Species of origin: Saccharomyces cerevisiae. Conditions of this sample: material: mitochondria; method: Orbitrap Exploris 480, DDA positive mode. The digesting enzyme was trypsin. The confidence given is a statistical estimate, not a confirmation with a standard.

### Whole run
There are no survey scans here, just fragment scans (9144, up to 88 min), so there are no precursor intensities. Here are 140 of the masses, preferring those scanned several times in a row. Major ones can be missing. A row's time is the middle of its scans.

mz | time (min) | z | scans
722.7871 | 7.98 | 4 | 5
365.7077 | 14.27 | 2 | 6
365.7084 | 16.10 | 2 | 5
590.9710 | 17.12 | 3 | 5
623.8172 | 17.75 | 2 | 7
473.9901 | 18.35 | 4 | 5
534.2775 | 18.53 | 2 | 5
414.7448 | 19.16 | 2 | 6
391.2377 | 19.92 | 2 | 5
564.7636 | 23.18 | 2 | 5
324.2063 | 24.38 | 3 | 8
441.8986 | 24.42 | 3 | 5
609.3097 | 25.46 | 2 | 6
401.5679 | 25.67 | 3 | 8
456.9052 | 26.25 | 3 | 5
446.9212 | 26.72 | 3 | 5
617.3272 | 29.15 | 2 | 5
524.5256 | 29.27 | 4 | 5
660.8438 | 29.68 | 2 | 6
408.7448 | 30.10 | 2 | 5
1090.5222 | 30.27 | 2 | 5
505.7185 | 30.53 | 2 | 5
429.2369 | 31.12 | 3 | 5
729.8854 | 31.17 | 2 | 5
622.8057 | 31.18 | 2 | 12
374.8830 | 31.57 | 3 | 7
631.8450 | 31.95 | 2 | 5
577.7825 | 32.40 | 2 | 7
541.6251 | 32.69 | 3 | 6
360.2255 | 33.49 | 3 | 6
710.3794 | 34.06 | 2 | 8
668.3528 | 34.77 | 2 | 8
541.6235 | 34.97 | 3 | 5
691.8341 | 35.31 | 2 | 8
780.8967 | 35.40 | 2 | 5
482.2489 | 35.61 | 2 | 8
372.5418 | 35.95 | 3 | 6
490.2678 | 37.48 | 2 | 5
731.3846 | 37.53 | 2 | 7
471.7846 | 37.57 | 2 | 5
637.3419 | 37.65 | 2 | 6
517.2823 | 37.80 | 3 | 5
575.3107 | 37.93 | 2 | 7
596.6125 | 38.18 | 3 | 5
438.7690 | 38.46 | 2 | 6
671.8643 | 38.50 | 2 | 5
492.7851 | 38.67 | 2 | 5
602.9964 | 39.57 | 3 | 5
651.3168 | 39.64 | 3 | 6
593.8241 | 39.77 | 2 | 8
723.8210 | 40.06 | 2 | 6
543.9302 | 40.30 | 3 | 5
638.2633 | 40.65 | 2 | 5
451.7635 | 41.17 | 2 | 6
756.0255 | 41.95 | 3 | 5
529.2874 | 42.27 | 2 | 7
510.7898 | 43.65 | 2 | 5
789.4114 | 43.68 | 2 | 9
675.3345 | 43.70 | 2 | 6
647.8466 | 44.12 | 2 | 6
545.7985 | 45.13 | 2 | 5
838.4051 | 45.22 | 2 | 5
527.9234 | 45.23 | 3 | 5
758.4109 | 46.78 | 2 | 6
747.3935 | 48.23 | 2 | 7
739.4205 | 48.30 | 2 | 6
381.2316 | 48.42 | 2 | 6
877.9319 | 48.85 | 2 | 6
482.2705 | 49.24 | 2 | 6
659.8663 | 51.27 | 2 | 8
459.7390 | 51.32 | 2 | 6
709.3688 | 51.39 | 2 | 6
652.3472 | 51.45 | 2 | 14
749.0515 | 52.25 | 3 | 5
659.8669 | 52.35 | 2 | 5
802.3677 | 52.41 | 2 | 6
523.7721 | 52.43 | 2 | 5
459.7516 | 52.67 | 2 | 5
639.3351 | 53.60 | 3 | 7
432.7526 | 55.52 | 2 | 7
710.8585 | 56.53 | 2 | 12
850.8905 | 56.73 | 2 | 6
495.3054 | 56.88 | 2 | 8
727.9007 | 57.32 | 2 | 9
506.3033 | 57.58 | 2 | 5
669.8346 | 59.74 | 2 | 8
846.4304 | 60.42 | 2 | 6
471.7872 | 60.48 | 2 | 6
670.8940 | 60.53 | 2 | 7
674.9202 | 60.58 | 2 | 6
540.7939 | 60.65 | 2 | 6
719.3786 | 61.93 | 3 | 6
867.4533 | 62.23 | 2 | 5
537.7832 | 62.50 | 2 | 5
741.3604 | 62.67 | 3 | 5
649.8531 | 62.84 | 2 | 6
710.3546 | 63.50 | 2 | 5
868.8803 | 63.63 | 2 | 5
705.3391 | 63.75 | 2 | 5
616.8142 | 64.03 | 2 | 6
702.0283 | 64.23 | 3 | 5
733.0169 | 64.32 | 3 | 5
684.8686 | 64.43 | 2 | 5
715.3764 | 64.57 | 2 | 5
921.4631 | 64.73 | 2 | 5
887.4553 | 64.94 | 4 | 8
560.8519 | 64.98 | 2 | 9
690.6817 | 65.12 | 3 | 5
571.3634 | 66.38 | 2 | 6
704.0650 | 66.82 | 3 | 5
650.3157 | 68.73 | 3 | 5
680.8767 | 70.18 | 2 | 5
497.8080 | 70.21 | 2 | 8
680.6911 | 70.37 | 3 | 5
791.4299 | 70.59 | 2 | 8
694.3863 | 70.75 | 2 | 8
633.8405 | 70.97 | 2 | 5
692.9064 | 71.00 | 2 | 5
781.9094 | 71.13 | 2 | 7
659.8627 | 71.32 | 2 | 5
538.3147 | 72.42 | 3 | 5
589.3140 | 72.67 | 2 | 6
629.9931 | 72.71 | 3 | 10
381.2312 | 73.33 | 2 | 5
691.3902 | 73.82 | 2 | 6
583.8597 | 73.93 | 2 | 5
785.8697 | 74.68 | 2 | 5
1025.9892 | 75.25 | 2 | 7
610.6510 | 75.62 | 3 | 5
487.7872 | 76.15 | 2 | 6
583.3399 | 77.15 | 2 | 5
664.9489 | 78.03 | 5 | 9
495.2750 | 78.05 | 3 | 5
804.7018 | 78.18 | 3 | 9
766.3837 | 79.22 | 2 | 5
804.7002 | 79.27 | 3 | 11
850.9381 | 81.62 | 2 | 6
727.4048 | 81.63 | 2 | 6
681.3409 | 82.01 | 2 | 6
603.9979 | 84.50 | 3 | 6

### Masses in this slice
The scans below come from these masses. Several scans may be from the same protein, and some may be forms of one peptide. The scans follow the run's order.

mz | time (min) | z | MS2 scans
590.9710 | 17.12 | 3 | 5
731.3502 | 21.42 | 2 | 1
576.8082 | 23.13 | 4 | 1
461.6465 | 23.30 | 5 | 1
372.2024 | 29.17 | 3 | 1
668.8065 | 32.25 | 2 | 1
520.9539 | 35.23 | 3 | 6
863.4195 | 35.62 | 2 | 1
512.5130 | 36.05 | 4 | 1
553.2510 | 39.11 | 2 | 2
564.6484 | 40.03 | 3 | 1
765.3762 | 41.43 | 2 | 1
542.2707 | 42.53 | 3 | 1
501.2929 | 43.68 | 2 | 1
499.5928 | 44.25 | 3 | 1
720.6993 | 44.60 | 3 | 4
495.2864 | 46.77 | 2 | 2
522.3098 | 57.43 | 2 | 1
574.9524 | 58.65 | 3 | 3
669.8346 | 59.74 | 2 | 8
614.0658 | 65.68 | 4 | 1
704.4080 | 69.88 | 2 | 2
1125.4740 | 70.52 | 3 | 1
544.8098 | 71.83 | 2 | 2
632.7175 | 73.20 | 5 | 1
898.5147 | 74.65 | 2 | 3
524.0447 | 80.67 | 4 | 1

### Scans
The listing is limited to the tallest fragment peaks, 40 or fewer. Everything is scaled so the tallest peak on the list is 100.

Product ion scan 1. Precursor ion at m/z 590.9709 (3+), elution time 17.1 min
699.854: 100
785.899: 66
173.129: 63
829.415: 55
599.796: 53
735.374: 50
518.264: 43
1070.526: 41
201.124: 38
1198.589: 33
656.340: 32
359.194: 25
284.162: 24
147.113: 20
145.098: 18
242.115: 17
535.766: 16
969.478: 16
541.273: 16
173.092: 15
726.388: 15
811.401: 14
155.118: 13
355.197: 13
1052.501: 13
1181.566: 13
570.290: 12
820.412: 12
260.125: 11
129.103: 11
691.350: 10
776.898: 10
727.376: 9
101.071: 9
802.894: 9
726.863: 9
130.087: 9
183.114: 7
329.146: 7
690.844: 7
Best match: LSTASIQTNERPNPDK 0.99
Source protein: Probable 2-methylcitrate dehydratase (PDH1, Q12428)
Annotation: 147.11 is y1, 359.19 is y3, 570.29 is y5, 726.39 is y6, 969.48 is y8, 1070.53 is y9, 535.77 is y9^2, 1198.59 is y10, 599.80 is y10^2, 656.34 is y11^2, 699.85 is y12^2, 735.37 is y13^2, 785.90 is y14^2, 829.42 is y15^2, 201.12 is b2, 129.10 is y1-H2O, 130.09 is y1-NH3, 1181.57 is y10-NH3, 690.84 is y12-H2O^2, 726.86 is y13-NH3^2, 776.90 is y14-H2O^2, 820.41 is y15-H2O^2, 183.11 is b2-H2O, 284.16 is b3-H2O, 355.20 is b4-H2O, 173.13 is a2, 145.10 is internal-TA-CO, 173.09 is internal-TA, 242.12 is internal-STA-H2O, 260.13 is internal-STA, 101.07 is Imm-Q, 691.35 is y12-H2O^2+i

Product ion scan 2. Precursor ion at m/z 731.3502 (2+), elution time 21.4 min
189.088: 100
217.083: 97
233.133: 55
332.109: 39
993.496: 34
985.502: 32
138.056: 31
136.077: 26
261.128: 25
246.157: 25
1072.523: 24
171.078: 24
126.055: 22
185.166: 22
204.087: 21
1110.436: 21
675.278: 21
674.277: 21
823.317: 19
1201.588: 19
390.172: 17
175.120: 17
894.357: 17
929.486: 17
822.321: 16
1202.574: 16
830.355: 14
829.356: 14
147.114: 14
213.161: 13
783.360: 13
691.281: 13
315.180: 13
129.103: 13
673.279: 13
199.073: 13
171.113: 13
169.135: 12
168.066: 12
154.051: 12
Best match: M[+15.9949]IESPQQAEDVAK 0.70; else other 0.30
Source protein: Succinate--CoA ligase [ADP-forming] subunit beta, mitochondrial (LSC2, P53312), if the peptide is right
Annotation: 147.11 is y1, 985.50 is y9, 1201.59 is y11, 261.13 is b2, 390.17 is b3, 129.10 is y1-H2O, 233.13 is a2

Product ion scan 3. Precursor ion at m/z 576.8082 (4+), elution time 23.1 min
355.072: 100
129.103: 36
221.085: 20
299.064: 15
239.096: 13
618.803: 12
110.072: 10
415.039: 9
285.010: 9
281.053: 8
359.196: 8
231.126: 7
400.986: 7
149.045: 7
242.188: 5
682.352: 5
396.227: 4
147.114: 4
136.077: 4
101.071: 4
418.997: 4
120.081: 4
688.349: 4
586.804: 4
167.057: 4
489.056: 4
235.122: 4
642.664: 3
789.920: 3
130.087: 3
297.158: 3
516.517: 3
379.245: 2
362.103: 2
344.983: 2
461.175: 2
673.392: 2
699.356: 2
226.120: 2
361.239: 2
Best match: IKHPSYTLKPGDM[+15.9949]FSVKPDK 0.90
Source protein: Small ribosomal subunit protein uS4m (NAM9, P27929)
Annotation: 147.11 is y1, 359.20 is y3, 673.39 is y6, 618.80 is y11^2, 789.92 is y14^2, 642.66 is y17^3, 688.35 is y18^3, 516.52 is y18^4, 242.19 is b2, 379.25 is b3, 129.10 is y1-H2O, 130.09 is y1-NH3, 586.80 is y11-CH4SO^2, 361.24 is b3-H2O, 110.07 is Imm-H, 120.08 is Imm-F, 136.08 is Imm-Y

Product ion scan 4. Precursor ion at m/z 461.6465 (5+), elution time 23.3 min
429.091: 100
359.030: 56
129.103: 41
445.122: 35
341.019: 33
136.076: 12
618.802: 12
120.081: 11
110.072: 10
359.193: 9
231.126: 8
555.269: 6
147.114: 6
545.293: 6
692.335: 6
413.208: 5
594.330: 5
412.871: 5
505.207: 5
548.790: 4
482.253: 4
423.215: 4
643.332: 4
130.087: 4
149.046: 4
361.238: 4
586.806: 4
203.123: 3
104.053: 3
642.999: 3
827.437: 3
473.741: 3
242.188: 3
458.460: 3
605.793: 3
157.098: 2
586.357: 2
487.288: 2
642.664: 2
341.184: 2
Same neutral mass as scan 3, in a different charge state and at about the same time. Shared peaks include scan 3's b2, y1, y3, y11^2 and y17^3.
Best match: IKHPSYTLKPGDM[+15.9949]FSVKPDK 0.90
Source protein: Small ribosomal subunit protein uS4m (NAM9, P27929)
Annotation: 147.11 is y1, 359.19 is y3, 487.29 is y4, 586.36 is y5, 618.80 is y11^2, 412.87 is y11^3, 642.66 is y17^3, 242.19 is b2, 827.44 is b7, 129.10 is y1-H2O, 130.09 is y1-NH3, 341.18 is y3-H2O, 586.81 is y11-CH4SO^2, 361.24 is b3-H2O, 104.05 is Imm-M, 110.07 is Imm-H, 120.08 is Imm-F, 136.08 is Imm-Y, 413.21 is y11^3+i, 643.00 is y17^3+i, 643.33 is y17^3+2i

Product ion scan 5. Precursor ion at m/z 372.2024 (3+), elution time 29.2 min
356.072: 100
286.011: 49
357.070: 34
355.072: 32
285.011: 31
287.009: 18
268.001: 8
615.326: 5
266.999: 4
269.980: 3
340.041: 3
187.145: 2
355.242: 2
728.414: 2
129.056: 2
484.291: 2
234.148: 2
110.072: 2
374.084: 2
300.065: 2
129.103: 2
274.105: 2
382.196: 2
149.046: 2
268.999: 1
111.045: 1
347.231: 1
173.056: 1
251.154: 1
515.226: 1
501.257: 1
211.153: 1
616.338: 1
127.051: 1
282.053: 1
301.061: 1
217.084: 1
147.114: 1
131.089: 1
Best match: IGDTIMHLSK 0.90
Source protein: Translation factor GUF1, mitochondrial (GUF1, P46943)
Annotation: 147.11 is y1, 234.15 is y2, 347.23 is y3, 484.29 is y4, 615.33 is y5, 728.41 is y6, 501.26 is y9^2, 129.10 is y1-H2O, 110.07 is Imm-H

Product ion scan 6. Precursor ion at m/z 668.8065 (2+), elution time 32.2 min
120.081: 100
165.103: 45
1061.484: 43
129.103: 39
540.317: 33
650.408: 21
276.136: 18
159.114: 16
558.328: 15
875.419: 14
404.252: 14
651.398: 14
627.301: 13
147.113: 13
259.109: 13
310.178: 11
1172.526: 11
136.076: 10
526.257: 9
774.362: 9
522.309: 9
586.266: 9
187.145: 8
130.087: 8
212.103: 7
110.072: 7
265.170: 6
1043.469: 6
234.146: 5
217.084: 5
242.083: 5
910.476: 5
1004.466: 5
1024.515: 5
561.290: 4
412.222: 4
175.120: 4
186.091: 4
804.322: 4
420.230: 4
Best match: FQGETFTSEYK 0.99
Source protein: DNA ligase 1 (CDC9, P04819)
Annotation: 147.11 is y1, 310.18 is y2, 526.26 is y4, 627.30 is y5, 875.42 is y7, 1004.47 is y8, 1061.48 is y9, 276.14 is b2, 129.10 is y1-H2O, 130.09 is y1-NH3, 1043.47 is y9-H2O, 1172.53 is y10-NH3, 586.27 is y10-H2O^2, 259.11 is b2-NH3, 217.08 is internal-SE, 120.08 is Imm-F, 136.08 is Imm-Y

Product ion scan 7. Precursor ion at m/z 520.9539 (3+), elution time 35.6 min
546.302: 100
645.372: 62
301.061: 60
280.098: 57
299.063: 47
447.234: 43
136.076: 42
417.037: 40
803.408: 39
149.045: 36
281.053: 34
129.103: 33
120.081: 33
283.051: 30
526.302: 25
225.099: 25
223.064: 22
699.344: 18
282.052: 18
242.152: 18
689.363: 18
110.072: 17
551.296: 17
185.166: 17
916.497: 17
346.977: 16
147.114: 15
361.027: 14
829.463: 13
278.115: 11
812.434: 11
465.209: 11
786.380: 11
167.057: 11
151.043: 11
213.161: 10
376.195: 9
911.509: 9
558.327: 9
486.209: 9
Best match: KNSPVYNIVVANSR 0.99
Source protein: Small ribosomal subunit protein bS16m (MRPS16, Q02608)
Annotation: 376.20 is y3, 447.23 is y4, 546.30 is y5, 645.37 is y6, 526.30 is b5, 689.36 is b6, 803.41 is b7, 916.50 is b8, 786.38 is b7-NH3, 136.08 is Imm-Y

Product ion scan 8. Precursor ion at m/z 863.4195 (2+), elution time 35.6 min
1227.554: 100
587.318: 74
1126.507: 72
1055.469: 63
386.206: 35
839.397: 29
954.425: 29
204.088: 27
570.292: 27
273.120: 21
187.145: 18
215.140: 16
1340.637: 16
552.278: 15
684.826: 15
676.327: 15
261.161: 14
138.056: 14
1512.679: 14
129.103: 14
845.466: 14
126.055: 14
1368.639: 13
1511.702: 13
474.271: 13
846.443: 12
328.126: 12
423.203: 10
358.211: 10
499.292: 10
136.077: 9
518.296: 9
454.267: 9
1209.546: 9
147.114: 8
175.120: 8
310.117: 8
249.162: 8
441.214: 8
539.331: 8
Best match: ITGNLTATDYSDEVAR 0.99
Source protein: Probable 2-methylcitrate dehydratase (PDH1, Q12428)
Annotation: 175.12 is y1, 474.27 is y4, 676.33 is y6, 839.40 is y7, 954.43 is y8, 1055.47 is y9, 1126.51 is y10, 1227.55 is y11, 1340.64 is y12, 1511.70 is y14, 215.14 is b2, 386.21 is b4, 499.29 is b5, 1209.55 is y11-H2O, 187.15 is a2, 358.21 is a4, 273.12 is internal-TGN, 136.08 is Imm-Y

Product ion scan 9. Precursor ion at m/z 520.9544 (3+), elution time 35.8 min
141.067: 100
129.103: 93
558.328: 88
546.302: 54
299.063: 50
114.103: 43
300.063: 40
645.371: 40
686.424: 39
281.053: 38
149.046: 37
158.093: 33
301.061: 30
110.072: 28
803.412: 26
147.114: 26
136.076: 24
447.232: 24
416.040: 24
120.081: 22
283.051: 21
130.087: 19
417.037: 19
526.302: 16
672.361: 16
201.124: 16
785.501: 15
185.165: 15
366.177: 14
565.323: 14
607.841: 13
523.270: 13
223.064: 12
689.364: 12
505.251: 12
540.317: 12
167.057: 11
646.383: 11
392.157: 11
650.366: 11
The same precursor as scan 7 and at about the same time. Recurring here: scan 7's b5, b6, b7, y4, y5 and y6.
Best match: KNSPVYNIVVANSR 0.99
Source protein: Small ribosomal subunit protein bS16m (MRPS16, Q02608)
Annotation: 447.23 is y4, 546.30 is y5, 645.37 is y6, 526.30 is b5, 689.36 is b6, 803.41 is b7, 650.37 is b12^2, 158.09 is y1-NH3, 607.84 is y11-NH3^2, 136.08 is Imm-Y

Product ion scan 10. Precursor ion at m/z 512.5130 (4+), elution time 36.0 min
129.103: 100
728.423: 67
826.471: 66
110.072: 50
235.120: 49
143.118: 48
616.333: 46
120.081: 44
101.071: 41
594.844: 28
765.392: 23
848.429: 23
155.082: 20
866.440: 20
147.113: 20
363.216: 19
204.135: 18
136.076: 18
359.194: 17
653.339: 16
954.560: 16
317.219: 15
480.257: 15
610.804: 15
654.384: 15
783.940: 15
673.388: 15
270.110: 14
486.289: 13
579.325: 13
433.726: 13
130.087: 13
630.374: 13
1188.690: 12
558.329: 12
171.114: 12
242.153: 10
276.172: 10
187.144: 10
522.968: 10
Relative to scan 3, this peptide measures about 257.18 Da lighter. The peaks in common include scan 3's y1, y3 and y6.
Best match: HPSYTLKPGDMFSVKPDK 0.90
Source protein: Small ribosomal subunit protein uS4m (NAM9, P27929)
Annotation: 147.11 is y1, 359.19 is y3, 673.39 is y6, 610.80 is y11^2, 235.12 is b2, 129.10 is y1-H2O, 130.09 is y1-NH3, 270.11 is internal-PGD, 110.07 is Imm-H, 120.08 is Imm-F, 136.08 is Imm-Y
Another precursor seems to contribute: AVAHTVADTLQPGLPHKPLPSDLGK [z=5] - 171.11 is b2, 204.14 is y2, 242.15 is b3, 317.22 is y3, 480.26 is b5, 579.33 is b6, 616.33 is y6, 765.39 is b8, 826.47 is y8, 866.44 is b9, 954.56 is y9

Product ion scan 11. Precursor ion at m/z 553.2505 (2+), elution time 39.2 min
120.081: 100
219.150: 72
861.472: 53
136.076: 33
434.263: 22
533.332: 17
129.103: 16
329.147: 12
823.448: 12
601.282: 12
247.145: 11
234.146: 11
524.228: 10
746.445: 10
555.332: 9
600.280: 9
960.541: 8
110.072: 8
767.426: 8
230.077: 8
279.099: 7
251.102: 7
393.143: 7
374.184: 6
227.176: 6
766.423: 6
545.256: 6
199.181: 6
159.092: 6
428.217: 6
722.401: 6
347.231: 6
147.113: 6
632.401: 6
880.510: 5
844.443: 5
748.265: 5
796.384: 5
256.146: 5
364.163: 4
Best match: YDNIPEHAF 0.50; else other 0.50
Source protein: ATP synthase subunit beta, mitochondrial (ATP2, P00830), if the peptide is right
Annotation: 374.18 is y3, 600.28 is y5, 279.10 is b2, 393.14 is b3, 251.10 is a2, 364.16 is internal-PEH, 110.07 is Imm-H, 120.08 is Imm-F, 136.08 is Imm-Y

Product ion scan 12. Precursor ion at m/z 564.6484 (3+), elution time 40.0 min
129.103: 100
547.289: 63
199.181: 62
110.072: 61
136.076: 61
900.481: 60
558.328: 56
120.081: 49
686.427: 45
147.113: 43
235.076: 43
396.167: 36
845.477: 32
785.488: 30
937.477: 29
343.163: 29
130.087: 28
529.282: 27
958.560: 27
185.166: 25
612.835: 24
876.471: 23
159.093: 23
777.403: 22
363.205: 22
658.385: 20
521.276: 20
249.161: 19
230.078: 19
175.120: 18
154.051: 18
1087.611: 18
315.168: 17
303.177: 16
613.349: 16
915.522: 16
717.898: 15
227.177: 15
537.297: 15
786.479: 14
Best match: KEPIHEIDTELVLR 0.90
Source protein: Flap endonuclease 1 (RAD27, P26793)
Annotation: 175.12 is y1, 845.48 is y7, 958.56 is y8, 1087.61 is y9, 612.84 is y10^2, 717.90 is y12^2, 303.18 is b5^2, 110.07 is Imm-H

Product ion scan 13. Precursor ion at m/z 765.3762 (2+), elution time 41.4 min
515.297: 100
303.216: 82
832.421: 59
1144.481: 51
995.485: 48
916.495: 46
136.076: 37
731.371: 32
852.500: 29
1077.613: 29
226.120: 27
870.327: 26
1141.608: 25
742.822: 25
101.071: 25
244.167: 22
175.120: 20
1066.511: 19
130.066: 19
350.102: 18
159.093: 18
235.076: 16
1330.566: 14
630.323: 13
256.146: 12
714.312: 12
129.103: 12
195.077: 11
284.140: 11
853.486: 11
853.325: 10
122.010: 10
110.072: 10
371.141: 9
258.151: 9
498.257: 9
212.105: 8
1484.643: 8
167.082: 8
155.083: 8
Best match: EMQPQPGLVDIM[+15.9949]R 0.90
Source protein: Uncharacterized hydrolase YOR131C (YOR131C, Q12486)
Annotation: 175.12 is y1, 916.50 is y8, 1141.61 is y10, 371.14 is b3-H2O, 101.07 is Imm-Q

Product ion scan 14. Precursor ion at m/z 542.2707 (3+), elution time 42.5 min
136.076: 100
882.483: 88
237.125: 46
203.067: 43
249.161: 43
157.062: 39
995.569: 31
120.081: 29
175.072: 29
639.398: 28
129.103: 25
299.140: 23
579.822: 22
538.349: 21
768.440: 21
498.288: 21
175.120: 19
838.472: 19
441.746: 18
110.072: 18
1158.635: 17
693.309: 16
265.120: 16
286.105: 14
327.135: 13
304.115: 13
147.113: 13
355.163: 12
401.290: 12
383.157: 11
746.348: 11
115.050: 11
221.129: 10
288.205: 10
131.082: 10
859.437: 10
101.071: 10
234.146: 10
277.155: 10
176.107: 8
Best match: SDTYYINETHLLR 0.99
Source protein: Phenylalanine--tRNA ligase, mitochondrial (MSF1, P08425)
Annotation: 175.12 is y1, 288.21 is y2, 401.29 is y3, 538.35 is y4, 639.40 is y5, 768.44 is y6, 882.48 is y7, 441.75 is y7^2, 995.57 is y8, 498.29 is y8^2, 1158.64 is y9, 579.82 is y9^2, 203.07 is b2, 304.12 is b3, 286.11 is b3-H2O, 175.07 is a2, 237.13 is internal-TY-CO, 249.16 is internal-YI-CO, 265.12 is internal-TY, 277.16 is internal-YI, 299.14 is internal-YY-CO, 327.14 is internal-YY, 110.07 is Imm-H, 136.08 is Imm-Y

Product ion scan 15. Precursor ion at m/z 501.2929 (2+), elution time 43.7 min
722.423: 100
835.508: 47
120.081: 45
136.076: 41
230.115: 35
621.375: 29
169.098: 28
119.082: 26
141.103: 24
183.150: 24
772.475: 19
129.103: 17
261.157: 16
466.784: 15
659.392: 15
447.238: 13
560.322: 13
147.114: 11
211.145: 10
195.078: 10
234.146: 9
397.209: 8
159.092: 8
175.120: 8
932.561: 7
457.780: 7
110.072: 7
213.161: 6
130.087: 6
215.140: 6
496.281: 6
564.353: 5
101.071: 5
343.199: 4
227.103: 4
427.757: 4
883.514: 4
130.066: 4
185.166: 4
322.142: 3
Best match: TQIVLWNK 0.99
Source protein: Small ribosomal subunit protein uS4m (NAM9, P27929)
Annotation: 147.11 is y1, 261.16 is y2, 447.24 is y3, 560.32 is y4, 659.39 is y5, 772.48 is y6, 230.12 is b2, 343.20 is b3, 129.10 is y1-H2O, 130.09 is y1-NH3, 883.51 is y7-NH3, 101.07 is Imm-Q, 159.09 is Imm-W

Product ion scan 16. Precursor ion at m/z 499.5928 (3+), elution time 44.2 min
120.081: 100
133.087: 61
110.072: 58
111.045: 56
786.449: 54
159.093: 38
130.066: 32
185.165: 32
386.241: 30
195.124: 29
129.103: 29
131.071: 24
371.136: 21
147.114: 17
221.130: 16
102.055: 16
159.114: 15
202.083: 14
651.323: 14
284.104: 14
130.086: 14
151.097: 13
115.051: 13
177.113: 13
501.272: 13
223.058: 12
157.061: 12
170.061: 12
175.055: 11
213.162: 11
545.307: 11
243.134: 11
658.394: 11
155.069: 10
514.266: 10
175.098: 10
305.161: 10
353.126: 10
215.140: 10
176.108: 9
Best match: KIYSFDELDPAAK 0.75; else other 0.25
Source protein: Succinate--CoA ligase [ADP-forming] subunit beta, mitochondrial (LSC2, P53312), if the peptide is right
Annotation: 147.11 is y1, 386.24 is y4, 501.27 is y5, 129.10 is y1-H2O, 130.09 is y1-NH3, 102.06 is Imm-E, 120.08 is Imm-F

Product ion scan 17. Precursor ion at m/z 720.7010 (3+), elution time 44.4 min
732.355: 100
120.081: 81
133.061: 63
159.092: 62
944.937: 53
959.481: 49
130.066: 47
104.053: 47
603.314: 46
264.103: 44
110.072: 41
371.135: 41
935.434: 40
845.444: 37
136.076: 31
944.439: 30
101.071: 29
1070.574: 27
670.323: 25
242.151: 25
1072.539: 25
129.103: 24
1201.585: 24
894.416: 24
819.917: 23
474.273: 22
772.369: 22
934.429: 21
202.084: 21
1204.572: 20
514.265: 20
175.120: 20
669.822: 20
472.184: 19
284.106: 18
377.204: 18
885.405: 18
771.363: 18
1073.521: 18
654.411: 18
Best match: KPMIIASSQGGMNIEEVAER 0.90
Source protein: Succinate--CoA ligase [ADP-forming] subunit beta, mitochondrial (LSC2, P53312)
Annotation: 175.12 is y1, 474.27 is y4, 603.31 is y5, 732.36 is y6, 845.44 is y7, 959.48 is y8, 1204.57 is y11, 654.41 is b6, 1070.57 is b11, 1073.52 is y9-NH3, 101.07 is Imm-Q, 104.05 is Imm-M

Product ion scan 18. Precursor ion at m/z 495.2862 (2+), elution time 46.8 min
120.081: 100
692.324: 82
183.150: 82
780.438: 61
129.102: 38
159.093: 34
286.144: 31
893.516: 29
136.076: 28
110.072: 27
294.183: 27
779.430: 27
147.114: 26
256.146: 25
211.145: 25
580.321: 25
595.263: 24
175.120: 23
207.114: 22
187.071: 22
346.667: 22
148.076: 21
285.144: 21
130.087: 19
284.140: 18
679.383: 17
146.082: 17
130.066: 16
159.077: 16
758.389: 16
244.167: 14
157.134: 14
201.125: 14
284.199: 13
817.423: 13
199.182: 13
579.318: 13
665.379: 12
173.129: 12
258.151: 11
Best match: PLTVGEVFK 0.98
Source protein: DNA ligase 1 (CDC9, P04819)
Annotation: 147.11 is y1, 294.18 is y2, 579.32 is y5, 779.43 is y7, 211.15 is b2, 129.10 is y1-H2O, 130.09 is y1-NH3, 183.15 is a2, 284.20 is a3, 286.14 is internal-VGE, 120.08 is Imm-F

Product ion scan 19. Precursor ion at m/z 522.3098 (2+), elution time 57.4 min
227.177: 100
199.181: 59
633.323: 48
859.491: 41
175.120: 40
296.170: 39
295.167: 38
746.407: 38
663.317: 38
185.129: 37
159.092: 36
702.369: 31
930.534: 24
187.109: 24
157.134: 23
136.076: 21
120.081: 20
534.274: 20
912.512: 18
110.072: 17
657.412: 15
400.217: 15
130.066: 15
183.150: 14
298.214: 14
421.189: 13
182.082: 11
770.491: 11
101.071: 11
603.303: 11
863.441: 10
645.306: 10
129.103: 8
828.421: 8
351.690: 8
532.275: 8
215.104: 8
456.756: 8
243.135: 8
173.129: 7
Best match: IALLTELDR 0.99
Source protein: [Pyruvate dehydrogenase [acetyl-transferring]]-phosphatase 2, mitochondrial (PTC6, P25646)
Annotation: 175.12 is y1, 532.28 is y4, 633.32 is y5, 746.41 is y6, 859.49 is y7, 930.53 is y8, 185.13 is b2, 298.21 is b3, 912.51 is y8-H2O, 157.13 is a2

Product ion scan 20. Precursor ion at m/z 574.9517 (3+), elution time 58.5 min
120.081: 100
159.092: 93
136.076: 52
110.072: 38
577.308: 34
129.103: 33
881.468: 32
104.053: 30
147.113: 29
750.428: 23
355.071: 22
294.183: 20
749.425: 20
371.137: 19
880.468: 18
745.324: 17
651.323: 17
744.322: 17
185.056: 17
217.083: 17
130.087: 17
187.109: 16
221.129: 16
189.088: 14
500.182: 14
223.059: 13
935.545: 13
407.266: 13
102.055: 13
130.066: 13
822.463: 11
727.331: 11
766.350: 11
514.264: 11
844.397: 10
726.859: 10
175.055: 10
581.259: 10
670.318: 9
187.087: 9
Best match: SKYDSYVMENVLFK 0.99
Source protein: Probable 2-methylcitrate dehydratase (PDH1, Q12428)
Annotation: 147.11 is y1, 294.18 is y2, 407.27 is y3, 749.43 is y6, 880.47 is y7, 581.26 is b5, 744.32 is b6, 129.10 is y1-H2O, 130.09 is y1-NH3, 102.06 is Imm-E, 104.05 is Imm-M, 120.08 is Imm-F, 136.08 is Imm-Y

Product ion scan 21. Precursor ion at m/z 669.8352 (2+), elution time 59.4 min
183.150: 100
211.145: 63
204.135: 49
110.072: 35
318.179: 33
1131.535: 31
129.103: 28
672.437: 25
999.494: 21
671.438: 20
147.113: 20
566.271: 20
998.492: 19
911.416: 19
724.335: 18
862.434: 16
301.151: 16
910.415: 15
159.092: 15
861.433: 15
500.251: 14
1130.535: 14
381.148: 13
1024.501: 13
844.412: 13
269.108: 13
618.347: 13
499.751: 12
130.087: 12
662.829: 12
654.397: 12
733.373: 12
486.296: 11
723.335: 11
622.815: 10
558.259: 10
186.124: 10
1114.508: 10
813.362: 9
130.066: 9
Best match: PIMHQDWLNGK 0.65; else other 0.35
Annotation: 147.11 is y1, 204.14 is y2, 318.18 is y3, 211.15 is b2, 129.10 is y1-H2O, 130.09 is y1-NH3, 186.12 is y2-H2O, 301.15 is y3-NH3, 183.15 is a2, 269.11 is internal-MH, 110.07 is Imm-H, 159.09 is Imm-W

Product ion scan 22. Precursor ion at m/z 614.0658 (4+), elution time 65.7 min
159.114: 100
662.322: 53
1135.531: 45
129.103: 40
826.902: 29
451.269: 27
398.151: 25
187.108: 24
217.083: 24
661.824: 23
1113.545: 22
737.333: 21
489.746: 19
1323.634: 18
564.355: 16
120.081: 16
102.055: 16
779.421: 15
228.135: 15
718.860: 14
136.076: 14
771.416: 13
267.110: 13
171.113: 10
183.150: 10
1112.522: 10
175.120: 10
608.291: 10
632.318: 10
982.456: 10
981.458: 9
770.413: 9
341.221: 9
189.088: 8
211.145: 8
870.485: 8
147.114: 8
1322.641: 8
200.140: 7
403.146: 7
Best match: EHMPIEINLLKPDDDELYLR 0.90
Source protein: [Pyruvate dehydrogenase (acetyl-transferring)] kinase 1, mitochondrial (PKP1, P40530)
Annotation: 175.12 is y1, 451.27 is y3, 564.36 is y4, 1135.53 is y9, 632.32 is y10^2, 267.11 is b2, 398.15 is b3, 608.29 is b5, 737.33 is b6, 102.06 is a1, 341.22 is internal-INL, 136.08 is Imm-Y

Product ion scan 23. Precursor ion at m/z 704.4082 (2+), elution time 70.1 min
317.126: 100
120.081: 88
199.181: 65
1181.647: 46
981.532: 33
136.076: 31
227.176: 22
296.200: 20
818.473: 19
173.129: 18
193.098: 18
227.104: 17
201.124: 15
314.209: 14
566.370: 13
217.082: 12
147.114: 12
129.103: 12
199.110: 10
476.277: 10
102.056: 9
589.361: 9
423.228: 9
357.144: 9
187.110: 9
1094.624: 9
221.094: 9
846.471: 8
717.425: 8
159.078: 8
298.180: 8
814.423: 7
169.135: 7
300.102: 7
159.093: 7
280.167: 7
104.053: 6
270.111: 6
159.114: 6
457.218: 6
Best match: LISIYTQLSELK 0.99
Source protein: Low-affinity phosphate transporter PHO91 (PHO91, P27514)
Annotation: 147.11 is y1, 476.28 is y4, 589.36 is y5, 717.43 is y6, 818.47 is y7, 981.53 is y8, 1094.62 is y9, 1181.65 is y10, 227.18 is b2, 314.21 is b3, 129.10 is y1-H2O, 296.20 is b3-H2O, 199.18 is a2, 173.13 is internal-IS-CO, 201.12 is internal-IS, 217.08 is internal-SE, 102.06 is Imm-E, 136.08 is Imm-Y

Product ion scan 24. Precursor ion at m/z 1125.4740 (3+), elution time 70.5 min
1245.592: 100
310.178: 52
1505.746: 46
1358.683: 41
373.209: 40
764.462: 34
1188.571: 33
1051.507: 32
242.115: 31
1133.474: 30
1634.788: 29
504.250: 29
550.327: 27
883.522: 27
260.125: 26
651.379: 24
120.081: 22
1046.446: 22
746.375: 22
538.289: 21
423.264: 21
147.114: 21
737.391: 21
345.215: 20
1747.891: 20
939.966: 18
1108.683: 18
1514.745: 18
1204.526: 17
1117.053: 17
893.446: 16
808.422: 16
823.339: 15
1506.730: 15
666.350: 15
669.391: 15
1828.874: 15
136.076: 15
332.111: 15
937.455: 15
Best match: no reliable match

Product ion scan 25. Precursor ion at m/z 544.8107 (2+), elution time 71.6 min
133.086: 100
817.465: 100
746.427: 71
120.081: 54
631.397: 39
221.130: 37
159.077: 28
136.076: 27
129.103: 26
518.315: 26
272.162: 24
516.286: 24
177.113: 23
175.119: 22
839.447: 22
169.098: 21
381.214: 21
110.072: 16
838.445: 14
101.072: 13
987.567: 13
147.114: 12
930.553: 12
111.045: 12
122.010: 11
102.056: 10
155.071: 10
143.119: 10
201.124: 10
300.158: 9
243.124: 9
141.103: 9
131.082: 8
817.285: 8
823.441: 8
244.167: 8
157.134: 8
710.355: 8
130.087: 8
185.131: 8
Best match: no reliable match

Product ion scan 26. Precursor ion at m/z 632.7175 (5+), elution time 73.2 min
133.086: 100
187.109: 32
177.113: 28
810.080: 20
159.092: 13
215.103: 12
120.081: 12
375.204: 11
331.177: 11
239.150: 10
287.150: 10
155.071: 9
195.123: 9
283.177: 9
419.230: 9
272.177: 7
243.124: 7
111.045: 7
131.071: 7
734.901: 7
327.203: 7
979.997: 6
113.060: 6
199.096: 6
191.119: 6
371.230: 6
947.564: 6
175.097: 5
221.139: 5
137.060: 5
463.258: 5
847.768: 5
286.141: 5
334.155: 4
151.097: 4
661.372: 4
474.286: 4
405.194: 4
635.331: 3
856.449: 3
Best match: DVAFWLPEDKPDIHQVHENDLMEIIR 0.60; else other 0.40
Source protein: Phenylalanine--tRNA ligase, mitochondrial (MSF1, P08425), if the peptide is right
Annotation: 661.37 is y5, 980.00 is y16^2, 810.08 is y20^3, 847.77 is y21^3, 215.10 is b2, 286.14 is b3, 187.11 is a2, 405.19 is internal-AFW, 120.08 is Imm-F, 159.09 is Imm-W

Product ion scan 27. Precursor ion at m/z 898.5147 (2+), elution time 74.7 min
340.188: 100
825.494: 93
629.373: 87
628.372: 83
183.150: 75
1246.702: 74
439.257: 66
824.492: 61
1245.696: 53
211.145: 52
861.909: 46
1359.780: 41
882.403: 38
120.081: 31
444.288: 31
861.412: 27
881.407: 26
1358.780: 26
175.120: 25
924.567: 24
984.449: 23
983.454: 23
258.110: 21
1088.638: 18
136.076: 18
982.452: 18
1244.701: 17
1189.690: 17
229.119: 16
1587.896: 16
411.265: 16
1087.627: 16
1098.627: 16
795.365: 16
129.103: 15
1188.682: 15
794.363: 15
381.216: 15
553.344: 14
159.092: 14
Best match: PIEVLGTYVPVPSPVTK 0.90
Source protein: Small ribosomal subunit protein bS16m (MRPS16, Q02608)
Annotation: 444.29 is y4, 628.37 is y6, 824.49 is y8, 1244.70 is y12, 211.15 is b2, 340.19 is b3, 439.26 is b4, 129.10 is y1-H2O, 183.15 is a2, 411.27 is a4, 381.22 is internal-PVPS, 136.08 is Imm-Y

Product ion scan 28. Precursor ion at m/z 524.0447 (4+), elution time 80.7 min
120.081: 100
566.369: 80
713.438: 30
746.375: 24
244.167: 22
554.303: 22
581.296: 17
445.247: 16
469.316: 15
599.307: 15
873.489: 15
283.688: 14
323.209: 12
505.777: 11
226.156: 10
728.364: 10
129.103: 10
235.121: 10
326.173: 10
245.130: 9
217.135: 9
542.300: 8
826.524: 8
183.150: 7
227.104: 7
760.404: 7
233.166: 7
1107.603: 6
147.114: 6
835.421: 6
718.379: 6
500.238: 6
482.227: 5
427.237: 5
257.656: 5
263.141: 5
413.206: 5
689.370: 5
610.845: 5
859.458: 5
Best match: PFLSPFAILPHHLEISFK 0.99
Source protein: Small ribosomal subunit protein uS4m (NAM9, P27929)
Annotation: 147.11 is y1, 505.78 is y8^2, 1107.60 is y9, 554.30 is y9^2, 245.13 is b2, 445.25 is b4, 542.30 is b5, 689.37 is b6, 760.40 is b7, 873.49 is b8, 610.85 is b11^2, 129.10 is y1-H2O, 427.24 is b4-H2O, 217.14 is a2, 120.08 is Imm-F

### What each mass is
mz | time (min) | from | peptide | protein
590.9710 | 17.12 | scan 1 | LSTASIQTNERPNPDK | PDH1
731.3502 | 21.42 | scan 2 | M[+15.9949]IESPQQAEDVAK (uncertain) | LSC2, if the peptide is right
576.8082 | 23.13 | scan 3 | IKHPSYTLKPGDM[+15.9949]FSVKPDK | NAM9
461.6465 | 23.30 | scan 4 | IKHPSYTLKPGDM[+15.9949]FSVKPDK | NAM9
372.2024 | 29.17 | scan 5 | IGDTIMHLSK | GUF1
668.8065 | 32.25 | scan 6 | FQGETFTSEYK | CDC9
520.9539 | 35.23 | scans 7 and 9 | KNSPVYNIVVANSR | MRPS16
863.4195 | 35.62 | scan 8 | ITGNLTATDYSDEVAR | PDH1
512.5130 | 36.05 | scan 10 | HPSYTLKPGDMFSVKPDK | NAM9
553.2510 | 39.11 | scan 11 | YDNIPEHAF (only a guess) | ATP2, if the peptide is right
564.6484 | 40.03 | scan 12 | KEPIHEIDTELVLR | RAD27
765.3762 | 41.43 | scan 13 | EMQPQPGLVDIM[+15.9949]R | YOR131C
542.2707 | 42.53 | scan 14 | SDTYYINETHLLR | MSF1
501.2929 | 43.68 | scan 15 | TQIVLWNK | NAM9
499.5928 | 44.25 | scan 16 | KIYSFDELDPAAK (uncertain) | LSC2, if the peptide is right
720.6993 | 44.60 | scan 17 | KPMIIASSQGGMNIEEVAER | LSC2
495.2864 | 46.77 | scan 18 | PLTVGEVFK | CDC9
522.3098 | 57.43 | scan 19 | IALLTELDR | PTC6
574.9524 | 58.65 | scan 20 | SKYDSYVMENVLFK | PDH1
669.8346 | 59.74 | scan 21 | PIMHQDWLNGK (uncertain) | -
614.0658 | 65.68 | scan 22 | EHMPIEINLLKPDDDELYLR | PKP1
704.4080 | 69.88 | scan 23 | LISIYTQLSELK | PHO91
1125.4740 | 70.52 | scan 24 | unassigned | -
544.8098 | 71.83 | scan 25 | unassigned | -
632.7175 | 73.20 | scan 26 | DVAFWLPEDKPDIHQVHENDLMEIIR (uncertain) | MSF1, if the peptide is right
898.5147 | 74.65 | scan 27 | PIEVLGTYVPVPSPVTK | MRPS16
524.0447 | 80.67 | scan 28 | PFLSPFAILPHHLEISFK | NAM9

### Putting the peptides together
- Scans 1, 8 and 20: 3 peptides of Probable 2-methylcitrate dehydratase (PDH1, Q12428). These scans cover residues 24-39, 302-315 and 388-403 of its 516 residues.
- Scans 3, 4, 10, 15 and 28: 4 peptides of Small ribosomal subunit protein uS4m (NAM9, P27929). These scans cover residues 137-156, 177-184 and 429-446 of its 486 residues.
- Scans 6 and 18: 2 peptides of DNA ligase 1 (CDC9, P04819). These scans cover residues 258-266 and 409-419 of its 755 residues.
- Scans 7, 9 and 27: 2 peptides of Small ribosomal subunit protein bS16m (MRPS16, Q02608). These scans cover residues 16-29 and 36-52 of its 121 residues.